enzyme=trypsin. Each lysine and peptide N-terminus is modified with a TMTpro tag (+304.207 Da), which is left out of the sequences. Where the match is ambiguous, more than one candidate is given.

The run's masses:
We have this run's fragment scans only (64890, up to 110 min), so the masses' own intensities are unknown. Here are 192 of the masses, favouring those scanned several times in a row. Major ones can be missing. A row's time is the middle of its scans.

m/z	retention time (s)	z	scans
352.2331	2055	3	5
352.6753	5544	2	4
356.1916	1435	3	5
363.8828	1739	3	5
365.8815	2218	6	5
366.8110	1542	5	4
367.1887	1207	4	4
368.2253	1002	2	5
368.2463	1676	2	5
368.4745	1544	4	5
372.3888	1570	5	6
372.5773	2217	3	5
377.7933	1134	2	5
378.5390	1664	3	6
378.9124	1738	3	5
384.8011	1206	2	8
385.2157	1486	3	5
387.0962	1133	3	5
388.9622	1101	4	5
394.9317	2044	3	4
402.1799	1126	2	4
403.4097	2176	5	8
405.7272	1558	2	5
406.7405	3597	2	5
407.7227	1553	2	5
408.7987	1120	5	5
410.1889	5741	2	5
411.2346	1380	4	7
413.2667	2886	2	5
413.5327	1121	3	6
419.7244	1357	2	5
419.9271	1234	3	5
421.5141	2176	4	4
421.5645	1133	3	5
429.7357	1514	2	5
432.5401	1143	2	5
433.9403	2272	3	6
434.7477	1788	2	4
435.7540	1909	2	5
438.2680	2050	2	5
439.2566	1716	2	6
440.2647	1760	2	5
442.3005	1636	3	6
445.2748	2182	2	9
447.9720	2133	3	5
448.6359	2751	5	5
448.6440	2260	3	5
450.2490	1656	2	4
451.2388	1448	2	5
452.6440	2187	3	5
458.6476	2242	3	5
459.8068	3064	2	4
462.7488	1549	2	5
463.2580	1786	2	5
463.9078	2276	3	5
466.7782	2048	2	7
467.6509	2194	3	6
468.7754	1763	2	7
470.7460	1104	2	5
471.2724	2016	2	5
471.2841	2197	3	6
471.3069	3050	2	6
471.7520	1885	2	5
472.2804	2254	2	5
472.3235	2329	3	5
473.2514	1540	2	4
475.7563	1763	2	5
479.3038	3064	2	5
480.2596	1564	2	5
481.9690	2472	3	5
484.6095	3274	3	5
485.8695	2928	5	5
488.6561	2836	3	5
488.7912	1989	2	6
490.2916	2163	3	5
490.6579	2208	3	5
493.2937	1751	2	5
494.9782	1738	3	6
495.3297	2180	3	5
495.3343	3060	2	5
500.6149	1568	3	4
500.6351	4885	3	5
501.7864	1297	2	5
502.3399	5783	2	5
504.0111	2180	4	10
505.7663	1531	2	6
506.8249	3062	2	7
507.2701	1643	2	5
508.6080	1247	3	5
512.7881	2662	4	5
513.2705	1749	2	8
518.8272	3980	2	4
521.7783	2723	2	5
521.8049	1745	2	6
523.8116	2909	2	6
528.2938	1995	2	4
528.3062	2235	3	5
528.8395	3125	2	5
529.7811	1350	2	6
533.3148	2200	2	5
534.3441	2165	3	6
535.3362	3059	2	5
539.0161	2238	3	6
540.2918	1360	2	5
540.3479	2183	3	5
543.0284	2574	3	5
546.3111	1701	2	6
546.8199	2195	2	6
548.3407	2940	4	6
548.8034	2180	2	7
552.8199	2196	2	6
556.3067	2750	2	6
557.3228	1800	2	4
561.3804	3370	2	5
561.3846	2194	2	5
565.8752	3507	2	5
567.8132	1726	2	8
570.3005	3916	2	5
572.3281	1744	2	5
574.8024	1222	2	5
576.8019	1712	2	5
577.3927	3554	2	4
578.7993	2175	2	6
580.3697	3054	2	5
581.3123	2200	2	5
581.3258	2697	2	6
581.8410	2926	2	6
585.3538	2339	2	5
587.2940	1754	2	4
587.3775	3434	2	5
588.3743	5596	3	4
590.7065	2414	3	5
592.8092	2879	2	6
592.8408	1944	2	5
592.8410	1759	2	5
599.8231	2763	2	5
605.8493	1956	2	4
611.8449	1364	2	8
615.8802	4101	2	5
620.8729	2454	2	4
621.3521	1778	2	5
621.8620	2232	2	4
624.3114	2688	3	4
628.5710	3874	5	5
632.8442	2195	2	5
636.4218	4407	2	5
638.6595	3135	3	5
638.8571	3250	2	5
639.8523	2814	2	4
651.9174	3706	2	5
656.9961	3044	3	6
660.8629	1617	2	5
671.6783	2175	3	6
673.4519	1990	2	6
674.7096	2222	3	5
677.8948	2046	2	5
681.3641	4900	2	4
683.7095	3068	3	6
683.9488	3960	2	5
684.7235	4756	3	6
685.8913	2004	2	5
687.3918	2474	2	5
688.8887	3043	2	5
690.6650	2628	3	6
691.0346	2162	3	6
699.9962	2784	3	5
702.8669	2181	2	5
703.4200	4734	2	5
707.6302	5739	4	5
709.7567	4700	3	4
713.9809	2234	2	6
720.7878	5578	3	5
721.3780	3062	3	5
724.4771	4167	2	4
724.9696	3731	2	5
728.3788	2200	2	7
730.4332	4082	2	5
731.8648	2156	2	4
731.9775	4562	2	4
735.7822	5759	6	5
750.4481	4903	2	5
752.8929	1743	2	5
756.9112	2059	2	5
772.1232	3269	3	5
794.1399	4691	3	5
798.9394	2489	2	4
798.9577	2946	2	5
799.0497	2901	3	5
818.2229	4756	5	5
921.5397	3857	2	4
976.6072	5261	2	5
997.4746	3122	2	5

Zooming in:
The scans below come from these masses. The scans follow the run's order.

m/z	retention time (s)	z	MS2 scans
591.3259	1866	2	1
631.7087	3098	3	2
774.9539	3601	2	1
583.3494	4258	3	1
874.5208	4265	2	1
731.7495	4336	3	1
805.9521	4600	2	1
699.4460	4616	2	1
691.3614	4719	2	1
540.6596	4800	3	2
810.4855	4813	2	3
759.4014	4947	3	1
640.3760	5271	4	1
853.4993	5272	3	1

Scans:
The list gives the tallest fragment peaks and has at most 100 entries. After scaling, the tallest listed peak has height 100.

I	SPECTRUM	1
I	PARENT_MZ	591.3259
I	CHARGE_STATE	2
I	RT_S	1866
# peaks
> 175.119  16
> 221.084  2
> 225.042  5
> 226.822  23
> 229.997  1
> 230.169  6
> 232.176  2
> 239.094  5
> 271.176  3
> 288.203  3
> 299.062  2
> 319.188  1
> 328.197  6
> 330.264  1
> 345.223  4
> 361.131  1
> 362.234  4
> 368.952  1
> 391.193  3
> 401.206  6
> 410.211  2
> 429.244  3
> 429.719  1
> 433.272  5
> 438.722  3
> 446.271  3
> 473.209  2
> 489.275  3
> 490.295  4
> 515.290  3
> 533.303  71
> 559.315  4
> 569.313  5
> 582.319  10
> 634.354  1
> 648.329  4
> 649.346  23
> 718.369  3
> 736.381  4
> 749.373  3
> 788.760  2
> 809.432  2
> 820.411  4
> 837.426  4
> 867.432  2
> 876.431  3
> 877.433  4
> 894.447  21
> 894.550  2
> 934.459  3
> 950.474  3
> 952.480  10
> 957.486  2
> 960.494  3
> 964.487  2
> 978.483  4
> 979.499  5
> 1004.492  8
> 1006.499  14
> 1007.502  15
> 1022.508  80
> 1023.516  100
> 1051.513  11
Putative IDs: {"GATDSTGIR": "99%"}
Fragment matches:
175.12	y(1)
271.18	y(2)-NH3
288.20	y(2)
328.20	y(3)-NH3
345.22	y(3)
362.23	b(1)
429.24	y(4)-NH3
433.27	b(2)
446.27	y(4)
515.29	y(5)-H2O
533.30	y(5)
582.32	parent-H2O²⁺
648.33	y(6)
649.35	b(4)
718.37	b(5)-H2O
736.38	b(5)
749.37	y(7)
809.43	a(6)
820.41	y(8)
837.43	b(6)
876.43	b(7)-H2O
894.45	b(7)

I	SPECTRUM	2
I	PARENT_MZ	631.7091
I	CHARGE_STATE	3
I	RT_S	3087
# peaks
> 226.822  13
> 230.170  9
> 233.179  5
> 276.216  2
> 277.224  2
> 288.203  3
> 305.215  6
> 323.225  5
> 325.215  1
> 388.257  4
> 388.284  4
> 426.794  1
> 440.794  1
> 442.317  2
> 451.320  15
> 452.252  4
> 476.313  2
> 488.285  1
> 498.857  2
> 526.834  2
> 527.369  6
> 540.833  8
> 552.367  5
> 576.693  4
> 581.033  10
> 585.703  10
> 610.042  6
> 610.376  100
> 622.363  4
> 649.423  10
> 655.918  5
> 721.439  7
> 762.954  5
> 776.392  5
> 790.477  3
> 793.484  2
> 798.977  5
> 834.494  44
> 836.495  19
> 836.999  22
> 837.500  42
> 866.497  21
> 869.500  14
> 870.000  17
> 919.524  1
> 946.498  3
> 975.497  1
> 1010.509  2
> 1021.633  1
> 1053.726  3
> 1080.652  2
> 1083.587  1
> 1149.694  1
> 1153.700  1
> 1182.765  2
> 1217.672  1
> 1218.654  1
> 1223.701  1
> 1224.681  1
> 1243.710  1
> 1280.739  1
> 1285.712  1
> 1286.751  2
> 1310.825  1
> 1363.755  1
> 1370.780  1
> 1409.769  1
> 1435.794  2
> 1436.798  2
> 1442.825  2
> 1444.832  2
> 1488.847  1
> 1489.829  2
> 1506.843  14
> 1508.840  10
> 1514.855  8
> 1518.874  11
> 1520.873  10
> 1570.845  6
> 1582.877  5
Putative IDs: {"M[Oxidation]MGAEGLKK": "90%"}
Fragment matches:
305.22	tag ion
442.32	y(2)²⁺
451.32	y(1)
452.25	b(1)
498.86	y(3)²⁺
527.37	y(4)²⁺
610.38	parent-CH4SO³⁺
655.92	y(7)²⁺
721.44	y(8)²⁺
776.39	b(5)-CH4SO
946.50	b(7)-CH4SO
1010.51	b(7)
1053.73	y(4)
1182.77	y(5)
1310.83	y(7)

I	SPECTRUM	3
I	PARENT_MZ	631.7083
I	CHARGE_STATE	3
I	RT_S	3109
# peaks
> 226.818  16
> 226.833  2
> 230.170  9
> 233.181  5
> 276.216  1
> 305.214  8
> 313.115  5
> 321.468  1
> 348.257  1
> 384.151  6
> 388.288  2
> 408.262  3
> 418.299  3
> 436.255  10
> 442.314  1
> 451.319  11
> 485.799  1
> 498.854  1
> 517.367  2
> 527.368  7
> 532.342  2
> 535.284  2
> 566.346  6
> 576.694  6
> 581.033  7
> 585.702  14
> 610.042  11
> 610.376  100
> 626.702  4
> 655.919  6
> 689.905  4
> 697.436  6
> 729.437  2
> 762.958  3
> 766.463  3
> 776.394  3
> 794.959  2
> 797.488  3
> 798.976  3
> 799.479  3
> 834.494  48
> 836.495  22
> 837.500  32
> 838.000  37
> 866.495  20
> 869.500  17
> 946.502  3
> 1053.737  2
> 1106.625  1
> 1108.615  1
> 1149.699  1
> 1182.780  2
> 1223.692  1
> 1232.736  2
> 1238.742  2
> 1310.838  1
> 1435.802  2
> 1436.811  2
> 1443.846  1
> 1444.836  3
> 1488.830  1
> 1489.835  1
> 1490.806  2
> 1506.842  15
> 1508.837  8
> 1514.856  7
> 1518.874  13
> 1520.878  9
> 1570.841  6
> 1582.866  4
Same precursor as scan 2 and at about the same time. A modification may sit on another residue here, which would move the fragments between the two sites. The peaks in common include that scan's y(1), y(2)²⁺, y(3)²⁺, y(4), y(4)²⁺, y(5), y(7) and y(7)²⁺.
Putative IDs: {"MM[Oxidation]GAEGLKK": "90%"}
Fragment matches:
305.21	tag ion
408.26	a(1)
436.26	b(1)
442.31	y(2)²⁺
451.32	y(1)
498.85	y(3)²⁺
527.37	y(4)²⁺
610.38	parent-CH4SO³⁺
655.92	y(7)²⁺
697.44	y(8)-CH4SO²⁺
729.44	y(8)²⁺
776.39	b(5)-CH4SO
946.50	b(7)-CH4SO
1053.74	y(4)
1182.78	y(5)
1310.84	y(7)

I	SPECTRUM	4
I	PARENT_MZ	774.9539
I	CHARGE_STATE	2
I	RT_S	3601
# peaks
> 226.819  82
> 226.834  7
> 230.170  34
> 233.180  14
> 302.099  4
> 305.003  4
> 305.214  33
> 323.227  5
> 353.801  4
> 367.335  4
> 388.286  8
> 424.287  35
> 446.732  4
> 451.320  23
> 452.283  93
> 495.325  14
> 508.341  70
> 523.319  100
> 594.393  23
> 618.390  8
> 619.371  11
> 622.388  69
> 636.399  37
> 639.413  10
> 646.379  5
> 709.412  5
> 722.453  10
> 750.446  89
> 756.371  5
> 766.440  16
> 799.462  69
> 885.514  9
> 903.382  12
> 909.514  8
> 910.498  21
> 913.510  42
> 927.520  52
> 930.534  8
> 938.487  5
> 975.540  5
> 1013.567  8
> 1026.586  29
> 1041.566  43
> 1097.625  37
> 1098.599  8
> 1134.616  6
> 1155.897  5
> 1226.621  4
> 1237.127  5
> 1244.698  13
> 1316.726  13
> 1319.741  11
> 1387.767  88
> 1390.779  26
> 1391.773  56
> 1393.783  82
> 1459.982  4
Putative IDs: {"FAVQYQGK": "99%"}
Fragment matches:
305.21	tag ion
424.29	a(1)
451.32	y(1)
452.28	b(1)
495.33	a(2)
508.34	y(2)
523.32	b(2)
594.39	a(3)
618.39	y(3)-H2O
619.37	y(3)-NH3
622.39	b(3)
636.40	y(3)
722.45	a(4)
750.45	b(4)
766.44	parent-NH3²⁺
799.46	y(4)
885.51	a(5)
910.50	y(5)-NH3
913.51	b(5)
927.52	y(5)
1013.57	a(6)
1026.59	y(6)
1041.57	b(6)
1097.63	y(7)
1098.60	b(7)

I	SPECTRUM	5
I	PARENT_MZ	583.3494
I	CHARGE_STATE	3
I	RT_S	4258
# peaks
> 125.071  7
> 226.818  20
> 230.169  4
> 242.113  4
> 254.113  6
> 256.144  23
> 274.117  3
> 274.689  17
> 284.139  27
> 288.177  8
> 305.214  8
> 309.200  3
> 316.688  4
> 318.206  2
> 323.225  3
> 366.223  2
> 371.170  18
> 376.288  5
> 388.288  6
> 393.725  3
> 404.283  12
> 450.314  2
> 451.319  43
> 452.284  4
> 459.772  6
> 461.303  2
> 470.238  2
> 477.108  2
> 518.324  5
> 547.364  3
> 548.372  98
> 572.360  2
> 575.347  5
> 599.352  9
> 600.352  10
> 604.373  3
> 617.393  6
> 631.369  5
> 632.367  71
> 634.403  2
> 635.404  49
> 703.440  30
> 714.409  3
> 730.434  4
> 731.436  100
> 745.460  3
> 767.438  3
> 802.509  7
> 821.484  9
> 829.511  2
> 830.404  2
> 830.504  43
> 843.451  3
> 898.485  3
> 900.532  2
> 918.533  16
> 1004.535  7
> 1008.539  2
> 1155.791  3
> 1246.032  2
Putative IDs: {"VNGGVVPWSPK": "99%"}
Fragment matches:
256.14	PW-CO internal
274.12	WS internal
274.69	y(2)²⁺
284.14	PW internal
305.21	tag ion
309.20	y(3)-H2O²⁺
318.21	y(3)²⁺
371.17	PWS internal
376.29	a(1)
404.28	b(1)
451.32	y(1)
459.77	y(5)²⁺
470.24	VPWS internal
518.32	b(2)
548.37	y(2)
575.35	b(3)
604.37	a(4)
617.39	y(3)-H2O
632.37	b(4)
635.40	y(3)
703.44	a(5)
714.41	b(5)-NH3
731.44	b(5)
802.51	a(6)
821.48	y(4)
830.50	b(6)
900.53	y(5)-H2O
918.53	y(5)

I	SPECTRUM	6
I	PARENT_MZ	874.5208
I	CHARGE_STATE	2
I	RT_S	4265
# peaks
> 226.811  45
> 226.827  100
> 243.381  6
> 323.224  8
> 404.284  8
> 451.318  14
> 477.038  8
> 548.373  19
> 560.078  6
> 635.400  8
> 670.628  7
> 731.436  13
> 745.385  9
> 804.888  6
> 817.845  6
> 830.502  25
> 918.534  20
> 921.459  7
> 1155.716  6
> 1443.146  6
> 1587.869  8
Same neutral mass as scan 5, at another charge and at about the same time. The peaks in common include scan 5's b(1), b(5), b(6), y(1), y(2), y(3) and y(5).
Putative IDs: {"VNGGVVPWSPK": "99%"}
Fragment matches:
404.28	b(1)
451.32	y(1)
548.37	y(2)
635.40	y(3)
731.44	b(5)
830.50	b(6)
918.53	y(5)

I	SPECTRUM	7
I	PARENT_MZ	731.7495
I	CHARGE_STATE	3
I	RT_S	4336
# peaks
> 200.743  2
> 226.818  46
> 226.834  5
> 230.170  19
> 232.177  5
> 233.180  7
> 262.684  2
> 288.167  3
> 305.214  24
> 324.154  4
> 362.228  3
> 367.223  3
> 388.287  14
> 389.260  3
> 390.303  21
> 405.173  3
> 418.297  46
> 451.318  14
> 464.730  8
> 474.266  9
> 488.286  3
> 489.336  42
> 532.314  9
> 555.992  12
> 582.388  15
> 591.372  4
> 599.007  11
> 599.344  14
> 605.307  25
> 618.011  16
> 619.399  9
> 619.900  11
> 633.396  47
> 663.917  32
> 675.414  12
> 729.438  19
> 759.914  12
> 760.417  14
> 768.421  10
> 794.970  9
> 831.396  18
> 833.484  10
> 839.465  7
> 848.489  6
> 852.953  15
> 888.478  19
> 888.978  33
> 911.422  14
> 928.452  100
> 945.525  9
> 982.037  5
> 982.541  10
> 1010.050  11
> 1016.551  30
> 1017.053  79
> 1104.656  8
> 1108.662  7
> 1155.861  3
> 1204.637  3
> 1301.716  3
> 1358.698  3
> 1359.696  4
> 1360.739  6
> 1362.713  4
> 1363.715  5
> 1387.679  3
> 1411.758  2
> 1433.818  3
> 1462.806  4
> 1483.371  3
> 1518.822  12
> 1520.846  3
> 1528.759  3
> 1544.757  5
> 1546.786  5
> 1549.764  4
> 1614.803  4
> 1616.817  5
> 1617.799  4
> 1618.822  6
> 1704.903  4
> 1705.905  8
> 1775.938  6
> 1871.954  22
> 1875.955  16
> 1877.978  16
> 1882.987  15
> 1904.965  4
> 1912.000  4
Putative IDs: {"LAWGTKPPEMGLER": "99%"}
Fragment matches:
305.21	tag ion
324.15	PPE internal
390.30	a(1)
418.30	b(1)
464.73	y(8)²⁺
474.27	y(4)
489.34	b(2)
591.37	GTK internal
605.31	y(5)
633.40	b(6)²⁺
675.41	b(3)
759.91	y(11)²⁺
760.42	y(11)²⁺ M+1
794.97	b(9)²⁺
831.40	y(7)
833.48	b(5)
852.95	y(12)²⁺
888.48	y(13)²⁺
888.98	y(13)²⁺ M+1
911.42	y(8)-NH3
928.45	y(8)
1518.82	y(11)
1704.90	y(12)
1705.91	y(12) M+1
1775.94	y(13)

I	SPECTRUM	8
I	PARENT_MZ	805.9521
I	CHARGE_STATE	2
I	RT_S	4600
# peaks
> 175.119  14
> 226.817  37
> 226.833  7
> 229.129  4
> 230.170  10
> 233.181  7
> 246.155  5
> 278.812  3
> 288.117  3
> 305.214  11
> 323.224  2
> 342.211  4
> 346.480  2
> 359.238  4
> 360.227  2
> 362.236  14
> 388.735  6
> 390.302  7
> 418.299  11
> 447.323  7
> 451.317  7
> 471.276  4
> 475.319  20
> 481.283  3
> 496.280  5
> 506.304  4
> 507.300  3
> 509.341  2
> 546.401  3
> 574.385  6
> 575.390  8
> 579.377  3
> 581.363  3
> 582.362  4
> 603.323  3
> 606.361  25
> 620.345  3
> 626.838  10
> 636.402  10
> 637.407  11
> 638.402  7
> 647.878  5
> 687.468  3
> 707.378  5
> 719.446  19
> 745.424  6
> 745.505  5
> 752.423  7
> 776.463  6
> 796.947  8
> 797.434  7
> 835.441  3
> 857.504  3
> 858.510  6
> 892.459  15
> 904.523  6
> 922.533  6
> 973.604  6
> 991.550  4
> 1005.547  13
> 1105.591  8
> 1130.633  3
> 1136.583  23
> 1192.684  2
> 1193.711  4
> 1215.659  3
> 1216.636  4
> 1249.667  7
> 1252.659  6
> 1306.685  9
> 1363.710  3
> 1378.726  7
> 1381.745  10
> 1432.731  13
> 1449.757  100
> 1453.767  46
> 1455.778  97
Putative IDs: {"GIMLGQSNFLAR": "99%"}
Fragment matches:
175.12	y(1)
229.13	y(2)-NH3
246.16	y(2)
305.21	tag ion
342.21	y(3)-NH3
359.24	y(3)
362.24	b(1)
447.32	a(2)
475.32	b(2)
506.30	y(4)
603.32	y(5)-NH3
606.36	b(3)
620.35	y(5)
707.38	y(6)
719.45	b(4)
776.46	b(5)
796.95	parent-H2O²⁺
797.43	parent-NH3²⁺
835.44	y(7)
892.46	y(8)
904.52	b(6)
991.55	b(7)
1005.55	y(9)
1105.59	b(8)
1136.58	y(10)
1249.67	y(11)
1252.66	b(9)

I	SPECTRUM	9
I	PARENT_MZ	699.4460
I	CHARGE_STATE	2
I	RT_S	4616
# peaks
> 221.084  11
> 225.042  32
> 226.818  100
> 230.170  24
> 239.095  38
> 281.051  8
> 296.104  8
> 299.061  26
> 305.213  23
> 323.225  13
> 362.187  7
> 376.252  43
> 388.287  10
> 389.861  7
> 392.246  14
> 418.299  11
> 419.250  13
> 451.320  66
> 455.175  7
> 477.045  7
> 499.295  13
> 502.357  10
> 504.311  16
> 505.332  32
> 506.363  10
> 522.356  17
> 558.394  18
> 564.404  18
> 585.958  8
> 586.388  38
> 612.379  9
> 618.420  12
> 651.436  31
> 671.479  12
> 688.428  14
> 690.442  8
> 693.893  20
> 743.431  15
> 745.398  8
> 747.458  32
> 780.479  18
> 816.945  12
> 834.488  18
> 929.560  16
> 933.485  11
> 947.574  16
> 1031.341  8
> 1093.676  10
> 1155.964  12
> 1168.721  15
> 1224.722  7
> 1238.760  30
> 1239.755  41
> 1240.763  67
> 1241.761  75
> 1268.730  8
Putative IDs: {"SLLESLK": "85%", "none of these": "15%"}
Fragment matches:
305.21	tag ion
392.25	b(1)
451.32	y(1)
505.33	b(2)
564.40	y(2)
618.42	b(3)
651.44	y(3)
690.44	parent-H2O²⁺
747.46	b(4)
780.48	y(4)
834.49	b(5)
929.56	b(6)-H2O
947.57	b(6)

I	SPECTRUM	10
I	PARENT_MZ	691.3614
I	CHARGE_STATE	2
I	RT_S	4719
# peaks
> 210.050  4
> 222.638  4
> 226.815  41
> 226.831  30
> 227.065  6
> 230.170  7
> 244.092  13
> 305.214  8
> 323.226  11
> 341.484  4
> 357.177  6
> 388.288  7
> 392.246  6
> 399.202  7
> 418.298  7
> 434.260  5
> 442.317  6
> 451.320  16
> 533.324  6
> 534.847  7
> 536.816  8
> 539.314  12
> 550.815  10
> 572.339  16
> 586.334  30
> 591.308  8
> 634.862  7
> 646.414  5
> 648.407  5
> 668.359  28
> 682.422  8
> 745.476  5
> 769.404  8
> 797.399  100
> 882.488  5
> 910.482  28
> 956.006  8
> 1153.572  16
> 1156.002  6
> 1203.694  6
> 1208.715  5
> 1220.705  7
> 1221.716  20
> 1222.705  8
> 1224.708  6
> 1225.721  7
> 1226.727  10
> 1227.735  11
Putative IDs: {"SFEEIQDLP": "75%", "none of these": "25%"}
Fragment matches:
305.21	tag ion
357.18	IQD internal
392.25	b(1)
539.31	b(2)
668.36	b(3)
769.40	a(4)
797.40	b(4)
882.49	a(5)
910.48	b(5)
1153.57	b(7)

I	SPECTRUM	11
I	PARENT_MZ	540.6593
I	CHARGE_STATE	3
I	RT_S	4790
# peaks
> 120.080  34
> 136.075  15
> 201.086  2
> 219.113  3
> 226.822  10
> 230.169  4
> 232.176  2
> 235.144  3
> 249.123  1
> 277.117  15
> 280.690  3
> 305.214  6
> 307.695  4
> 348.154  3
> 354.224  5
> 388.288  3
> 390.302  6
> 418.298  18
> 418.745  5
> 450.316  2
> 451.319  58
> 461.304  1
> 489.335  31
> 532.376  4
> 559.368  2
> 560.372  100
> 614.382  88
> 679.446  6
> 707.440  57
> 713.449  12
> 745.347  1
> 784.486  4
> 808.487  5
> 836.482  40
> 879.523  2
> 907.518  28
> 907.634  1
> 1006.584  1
Putative IDs: {"IAAFEAVYK": "99%"}
Fragment matches:
120.08	imm F
136.08	imm Y
201.09	EA internal
219.11	AF internal
249.12	FE-CO internal
277.12	FE internal
305.21	tag ion
307.70	y(2)²⁺
348.15	AFE internal
390.30	a(1)
418.30	b(1)
451.32	y(1)
489.34	b(2)
532.38	a(3)
560.37	b(3)
614.38	y(2)
679.45	a(4)
707.44	b(4)
713.45	y(3)
784.49	y(4)
808.49	a(5)
836.48	b(5)
879.52	a(6)
907.52	b(6)
1006.58	b(7)

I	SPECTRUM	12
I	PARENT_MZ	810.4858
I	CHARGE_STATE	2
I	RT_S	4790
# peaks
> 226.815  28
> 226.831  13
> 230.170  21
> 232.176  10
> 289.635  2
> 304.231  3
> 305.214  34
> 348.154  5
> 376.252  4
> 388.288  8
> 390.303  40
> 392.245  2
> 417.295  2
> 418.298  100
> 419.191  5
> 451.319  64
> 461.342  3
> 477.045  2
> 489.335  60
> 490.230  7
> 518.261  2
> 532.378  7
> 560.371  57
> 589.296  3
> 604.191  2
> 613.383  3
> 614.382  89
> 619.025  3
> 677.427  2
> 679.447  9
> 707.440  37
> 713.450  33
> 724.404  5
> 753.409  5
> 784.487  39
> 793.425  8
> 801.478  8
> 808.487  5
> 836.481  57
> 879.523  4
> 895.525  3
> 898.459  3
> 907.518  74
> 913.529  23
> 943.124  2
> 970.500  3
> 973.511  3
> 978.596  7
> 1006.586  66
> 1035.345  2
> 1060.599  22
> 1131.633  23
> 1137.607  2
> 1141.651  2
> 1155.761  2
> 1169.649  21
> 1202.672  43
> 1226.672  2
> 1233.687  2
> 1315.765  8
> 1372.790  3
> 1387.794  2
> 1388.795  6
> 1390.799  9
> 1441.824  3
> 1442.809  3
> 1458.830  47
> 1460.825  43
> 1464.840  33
Same neutral mass as scan 11, in a different charge state and at about the same time. Shared peaks include that scan's b(4), b(5), b(6), b(7), y(1), y(2), y(3) and y(4).
Putative IDs: {"IAAFEAVYK": "99%"}
Fragment matches:
305.21	tag ion
348.15	AFE internal
390.30	a(1)
418.30	b(1)
419.19	AAFE internal
451.32	y(1)
461.34	a(2)
489.34	b(2)
532.38	a(3)
560.37	b(3)
614.38	y(2)
679.45	a(4)
707.44	b(4)
713.45	y(3)
784.49	y(4)
801.48	parent-H2O²⁺
808.49	a(5)
836.48	b(5)
879.52	a(6)
895.53	y(5)-H2O
907.52	b(6)
913.53	y(5)
978.60	a(7)
1006.59	b(7)
1060.60	y(6)
1131.63	y(7)
1141.65	a(8)
1169.65	b(8)
1202.67	y(8)

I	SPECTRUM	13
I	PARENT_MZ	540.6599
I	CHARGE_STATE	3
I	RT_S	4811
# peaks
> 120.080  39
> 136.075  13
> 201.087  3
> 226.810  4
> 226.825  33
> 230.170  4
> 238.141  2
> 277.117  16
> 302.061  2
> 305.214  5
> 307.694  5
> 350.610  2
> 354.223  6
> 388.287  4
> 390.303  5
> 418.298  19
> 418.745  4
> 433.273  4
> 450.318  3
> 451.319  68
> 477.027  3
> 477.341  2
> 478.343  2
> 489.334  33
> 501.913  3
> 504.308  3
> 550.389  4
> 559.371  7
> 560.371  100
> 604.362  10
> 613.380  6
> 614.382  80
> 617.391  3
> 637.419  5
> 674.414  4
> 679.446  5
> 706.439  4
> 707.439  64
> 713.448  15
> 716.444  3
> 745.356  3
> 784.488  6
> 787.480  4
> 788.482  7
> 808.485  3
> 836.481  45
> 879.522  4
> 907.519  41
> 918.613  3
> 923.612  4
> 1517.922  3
Same neutral mass as scan 12, at another charge and at about the same time. The peaks in common include that scan's b(3), b(4), b(5), b(6), y(1), y(2), y(3) and y(4).
Putative IDs: {"IAAFEAVYK": "99%"}
Fragment matches:
120.08	imm F
136.08	imm Y
201.09	EA internal
277.12	FE internal
305.21	tag ion
307.69	y(2)²⁺
390.30	a(1)
418.30	b(1)
451.32	y(1)
489.33	b(2)
560.37	b(3)
614.38	y(2)
679.45	a(4)
707.44	b(4)
713.45	y(3)
784.49	y(4)
808.49	a(5)
836.48	b(5)
879.52	a(6)
907.52	b(6)

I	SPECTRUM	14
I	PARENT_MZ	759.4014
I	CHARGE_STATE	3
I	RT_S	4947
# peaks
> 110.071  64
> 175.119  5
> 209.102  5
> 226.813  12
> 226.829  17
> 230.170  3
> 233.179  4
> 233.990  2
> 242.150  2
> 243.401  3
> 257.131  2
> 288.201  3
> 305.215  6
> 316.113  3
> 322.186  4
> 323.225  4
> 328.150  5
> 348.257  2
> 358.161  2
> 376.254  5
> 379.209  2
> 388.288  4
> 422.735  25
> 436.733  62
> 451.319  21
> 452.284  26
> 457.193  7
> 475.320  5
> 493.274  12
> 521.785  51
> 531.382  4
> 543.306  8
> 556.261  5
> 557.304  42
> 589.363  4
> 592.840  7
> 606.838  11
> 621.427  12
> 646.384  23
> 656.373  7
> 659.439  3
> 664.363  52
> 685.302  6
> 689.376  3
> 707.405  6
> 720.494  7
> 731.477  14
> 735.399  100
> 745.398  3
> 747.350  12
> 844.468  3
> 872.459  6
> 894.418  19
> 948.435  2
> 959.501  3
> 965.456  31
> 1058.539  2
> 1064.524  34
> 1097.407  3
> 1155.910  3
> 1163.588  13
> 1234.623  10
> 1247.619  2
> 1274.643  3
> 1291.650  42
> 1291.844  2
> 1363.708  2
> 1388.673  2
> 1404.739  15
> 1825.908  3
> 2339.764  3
Putative IDs: {"FPDAHLGAVVAFGNNTWR": "99%"}
Fragment matches:
110.07	imm H
175.12	y(1)
209.10	AH internal
242.15	LGA internal
305.22	tag ion
322.19	AHL internal
379.21	AHLG internal
436.73	b(5)²⁺
452.28	b(1)
493.27	b(6)²⁺
521.79	b(7)²⁺
557.30	b(8)²⁺
606.84	b(9)²⁺
656.37	b(10)²⁺
664.36	b(3)
707.41	a(4)
735.40	b(4)
747.35	y(6)
844.47	a(5)
872.46	b(5)
894.42	y(7)
948.44	y(8)-NH3
965.46	y(8)
1064.52	y(9)
1163.59	y(10)
1234.62	y(11)
1291.65	y(12)
1404.74	y(13)

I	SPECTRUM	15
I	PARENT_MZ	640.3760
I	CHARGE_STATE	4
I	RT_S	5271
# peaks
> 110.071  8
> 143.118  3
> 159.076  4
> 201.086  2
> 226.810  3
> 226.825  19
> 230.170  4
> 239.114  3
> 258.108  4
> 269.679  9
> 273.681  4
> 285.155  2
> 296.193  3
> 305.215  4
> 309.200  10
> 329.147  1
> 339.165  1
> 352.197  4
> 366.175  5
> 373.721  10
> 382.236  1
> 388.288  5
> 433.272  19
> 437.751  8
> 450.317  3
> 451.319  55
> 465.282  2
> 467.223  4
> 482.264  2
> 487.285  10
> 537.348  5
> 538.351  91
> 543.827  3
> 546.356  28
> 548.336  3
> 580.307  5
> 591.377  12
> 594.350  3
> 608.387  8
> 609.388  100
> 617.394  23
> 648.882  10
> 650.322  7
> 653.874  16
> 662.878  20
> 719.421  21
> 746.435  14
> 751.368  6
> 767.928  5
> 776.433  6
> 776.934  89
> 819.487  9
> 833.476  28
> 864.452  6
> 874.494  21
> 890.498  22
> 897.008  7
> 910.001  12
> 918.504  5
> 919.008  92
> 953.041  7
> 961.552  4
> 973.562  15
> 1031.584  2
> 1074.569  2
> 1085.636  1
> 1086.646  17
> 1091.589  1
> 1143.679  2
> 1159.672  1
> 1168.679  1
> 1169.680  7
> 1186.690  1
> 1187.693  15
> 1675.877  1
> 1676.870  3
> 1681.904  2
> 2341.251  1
Putative IDs: {"QLAEQVLTHLDLNGIASK": "99%"}
Fragment matches:
110.07	imm H
159.08	AS internal
201.09	AE internal
239.11	TH internal
258.11	EQ internal
269.68	y(2)²⁺
285.16	LNG internal
296.19	y(3)-H2O²⁺
305.22	tag ion
329.15	AEQ internal
352.20	LTH internal
366.18	HLD internal
433.27	b(1)
451.32	y(1)
465.28	LTHL internal
467.22	THLD internal
538.35	y(2)
546.36	b(2)
591.38	y(3)-H2O
609.39	y(3)
617.39	b(3)
653.87	b(9)-H2O²⁺
662.88	b(9)²⁺
719.42	b(10)²⁺
746.44	b(4)
767.93	b(11)-H2O²⁺
776.93	b(11)²⁺
833.48	b(12)²⁺
874.49	b(5)
890.50	b(13)²⁺
910.00	b(14)-H2O²⁺
919.01	b(14)²⁺
973.56	b(6)
1086.65	b(7)
1169.68	b(8)-H2O
1187.69	b(8)

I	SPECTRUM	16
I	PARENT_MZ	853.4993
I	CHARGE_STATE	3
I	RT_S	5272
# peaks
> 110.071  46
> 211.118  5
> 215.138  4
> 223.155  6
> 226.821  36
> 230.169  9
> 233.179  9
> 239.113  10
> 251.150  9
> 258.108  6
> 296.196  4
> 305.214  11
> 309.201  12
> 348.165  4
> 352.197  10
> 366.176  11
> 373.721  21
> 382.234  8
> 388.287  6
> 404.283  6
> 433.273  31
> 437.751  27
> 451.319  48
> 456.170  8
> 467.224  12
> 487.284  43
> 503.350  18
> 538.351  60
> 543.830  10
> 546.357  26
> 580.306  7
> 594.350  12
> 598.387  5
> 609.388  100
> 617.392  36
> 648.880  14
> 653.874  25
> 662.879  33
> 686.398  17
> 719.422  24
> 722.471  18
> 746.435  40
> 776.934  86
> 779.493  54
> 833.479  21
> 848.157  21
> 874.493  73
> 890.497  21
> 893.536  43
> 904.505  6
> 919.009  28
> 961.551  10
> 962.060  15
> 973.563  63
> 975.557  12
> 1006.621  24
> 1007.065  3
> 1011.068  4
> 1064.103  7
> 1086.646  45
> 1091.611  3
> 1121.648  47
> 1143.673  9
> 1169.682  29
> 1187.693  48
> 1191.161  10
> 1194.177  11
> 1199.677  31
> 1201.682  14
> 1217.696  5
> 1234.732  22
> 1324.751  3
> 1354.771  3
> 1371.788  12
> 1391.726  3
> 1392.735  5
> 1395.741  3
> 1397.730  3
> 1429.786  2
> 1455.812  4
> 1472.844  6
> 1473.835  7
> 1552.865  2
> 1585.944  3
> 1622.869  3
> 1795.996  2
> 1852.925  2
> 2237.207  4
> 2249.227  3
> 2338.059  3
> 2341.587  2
Same neutral mass as scan 15, in a different charge state and at about the same time. The peaks in common include scan 15's b(10)²⁺, b(11)²⁺, b(12)²⁺, b(13)²⁺, b(14)²⁺, y(1), y(2) and y(3).
Putative IDs: {"QLAEQVLTHLDLNGIASK": "99%"}
Fragment matches:
110.07	imm H
211.12	TH-CO internal
215.14	LT internal
223.16	HL-CO internal
239.11	TH internal
251.15	HL internal
258.11	EQ internal
296.20	y(3)-H2O²⁺
305.21	tag ion
352.20	LTH internal
366.18	HLD internal
433.27	b(1)
451.32	y(1)
467.22	THLD internal
538.35	y(2)
546.36	b(2)
609.39	y(3)
617.39	b(3)
653.87	b(9)-H2O²⁺
662.88	b(9)²⁺
686.40	y(10)²⁺
719.42	b(10)²⁺
722.47	y(4)
746.44	b(4)
776.93	b(11)²⁺
779.49	y(5)
833.48	b(12)²⁺
874.49	b(5)
890.50	b(13)²⁺
893.54	y(6)
919.01	b(14)²⁺
973.56	b(6)
975.56	b(15)²⁺
1006.62	y(7)
1007.07	y(16)²⁺
1011.07	b(16)²⁺
1086.65	b(7)
1121.65	y(8)
1169.68	b(8)-H2O
1187.69	b(8)
1217.70	y(9)-NH3
1234.73	y(9)
1324.75	b(9)
1354.77	y(10)-NH3
1371.79	y(10)
1455.81	y(11)-NH3
1472.84	y(11)
1473.84	y(11) M+1
1552.87	b(11)

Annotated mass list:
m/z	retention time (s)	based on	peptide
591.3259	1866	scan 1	GATDSTGIR
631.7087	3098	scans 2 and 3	M[Oxidation]MGAEGLKK
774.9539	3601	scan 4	FAVQYQGK
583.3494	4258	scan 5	VNGGVVPWSPK
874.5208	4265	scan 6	VNGGVVPWSPK
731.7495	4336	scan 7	LAWGTKPPEMGLER
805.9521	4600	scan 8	GIMLGQSNFLAR
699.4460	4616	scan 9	SLLESLK
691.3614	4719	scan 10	SFEEIQDLP (uncertain)
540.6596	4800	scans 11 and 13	IAAFEAVYK
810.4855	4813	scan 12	IAAFEAVYK
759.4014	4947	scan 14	FPDAHLGAVVAFGNNTWR
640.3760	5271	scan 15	QLAEQVLTHLDLNGIASK
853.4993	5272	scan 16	QLAEQVLTHLDLNGIASK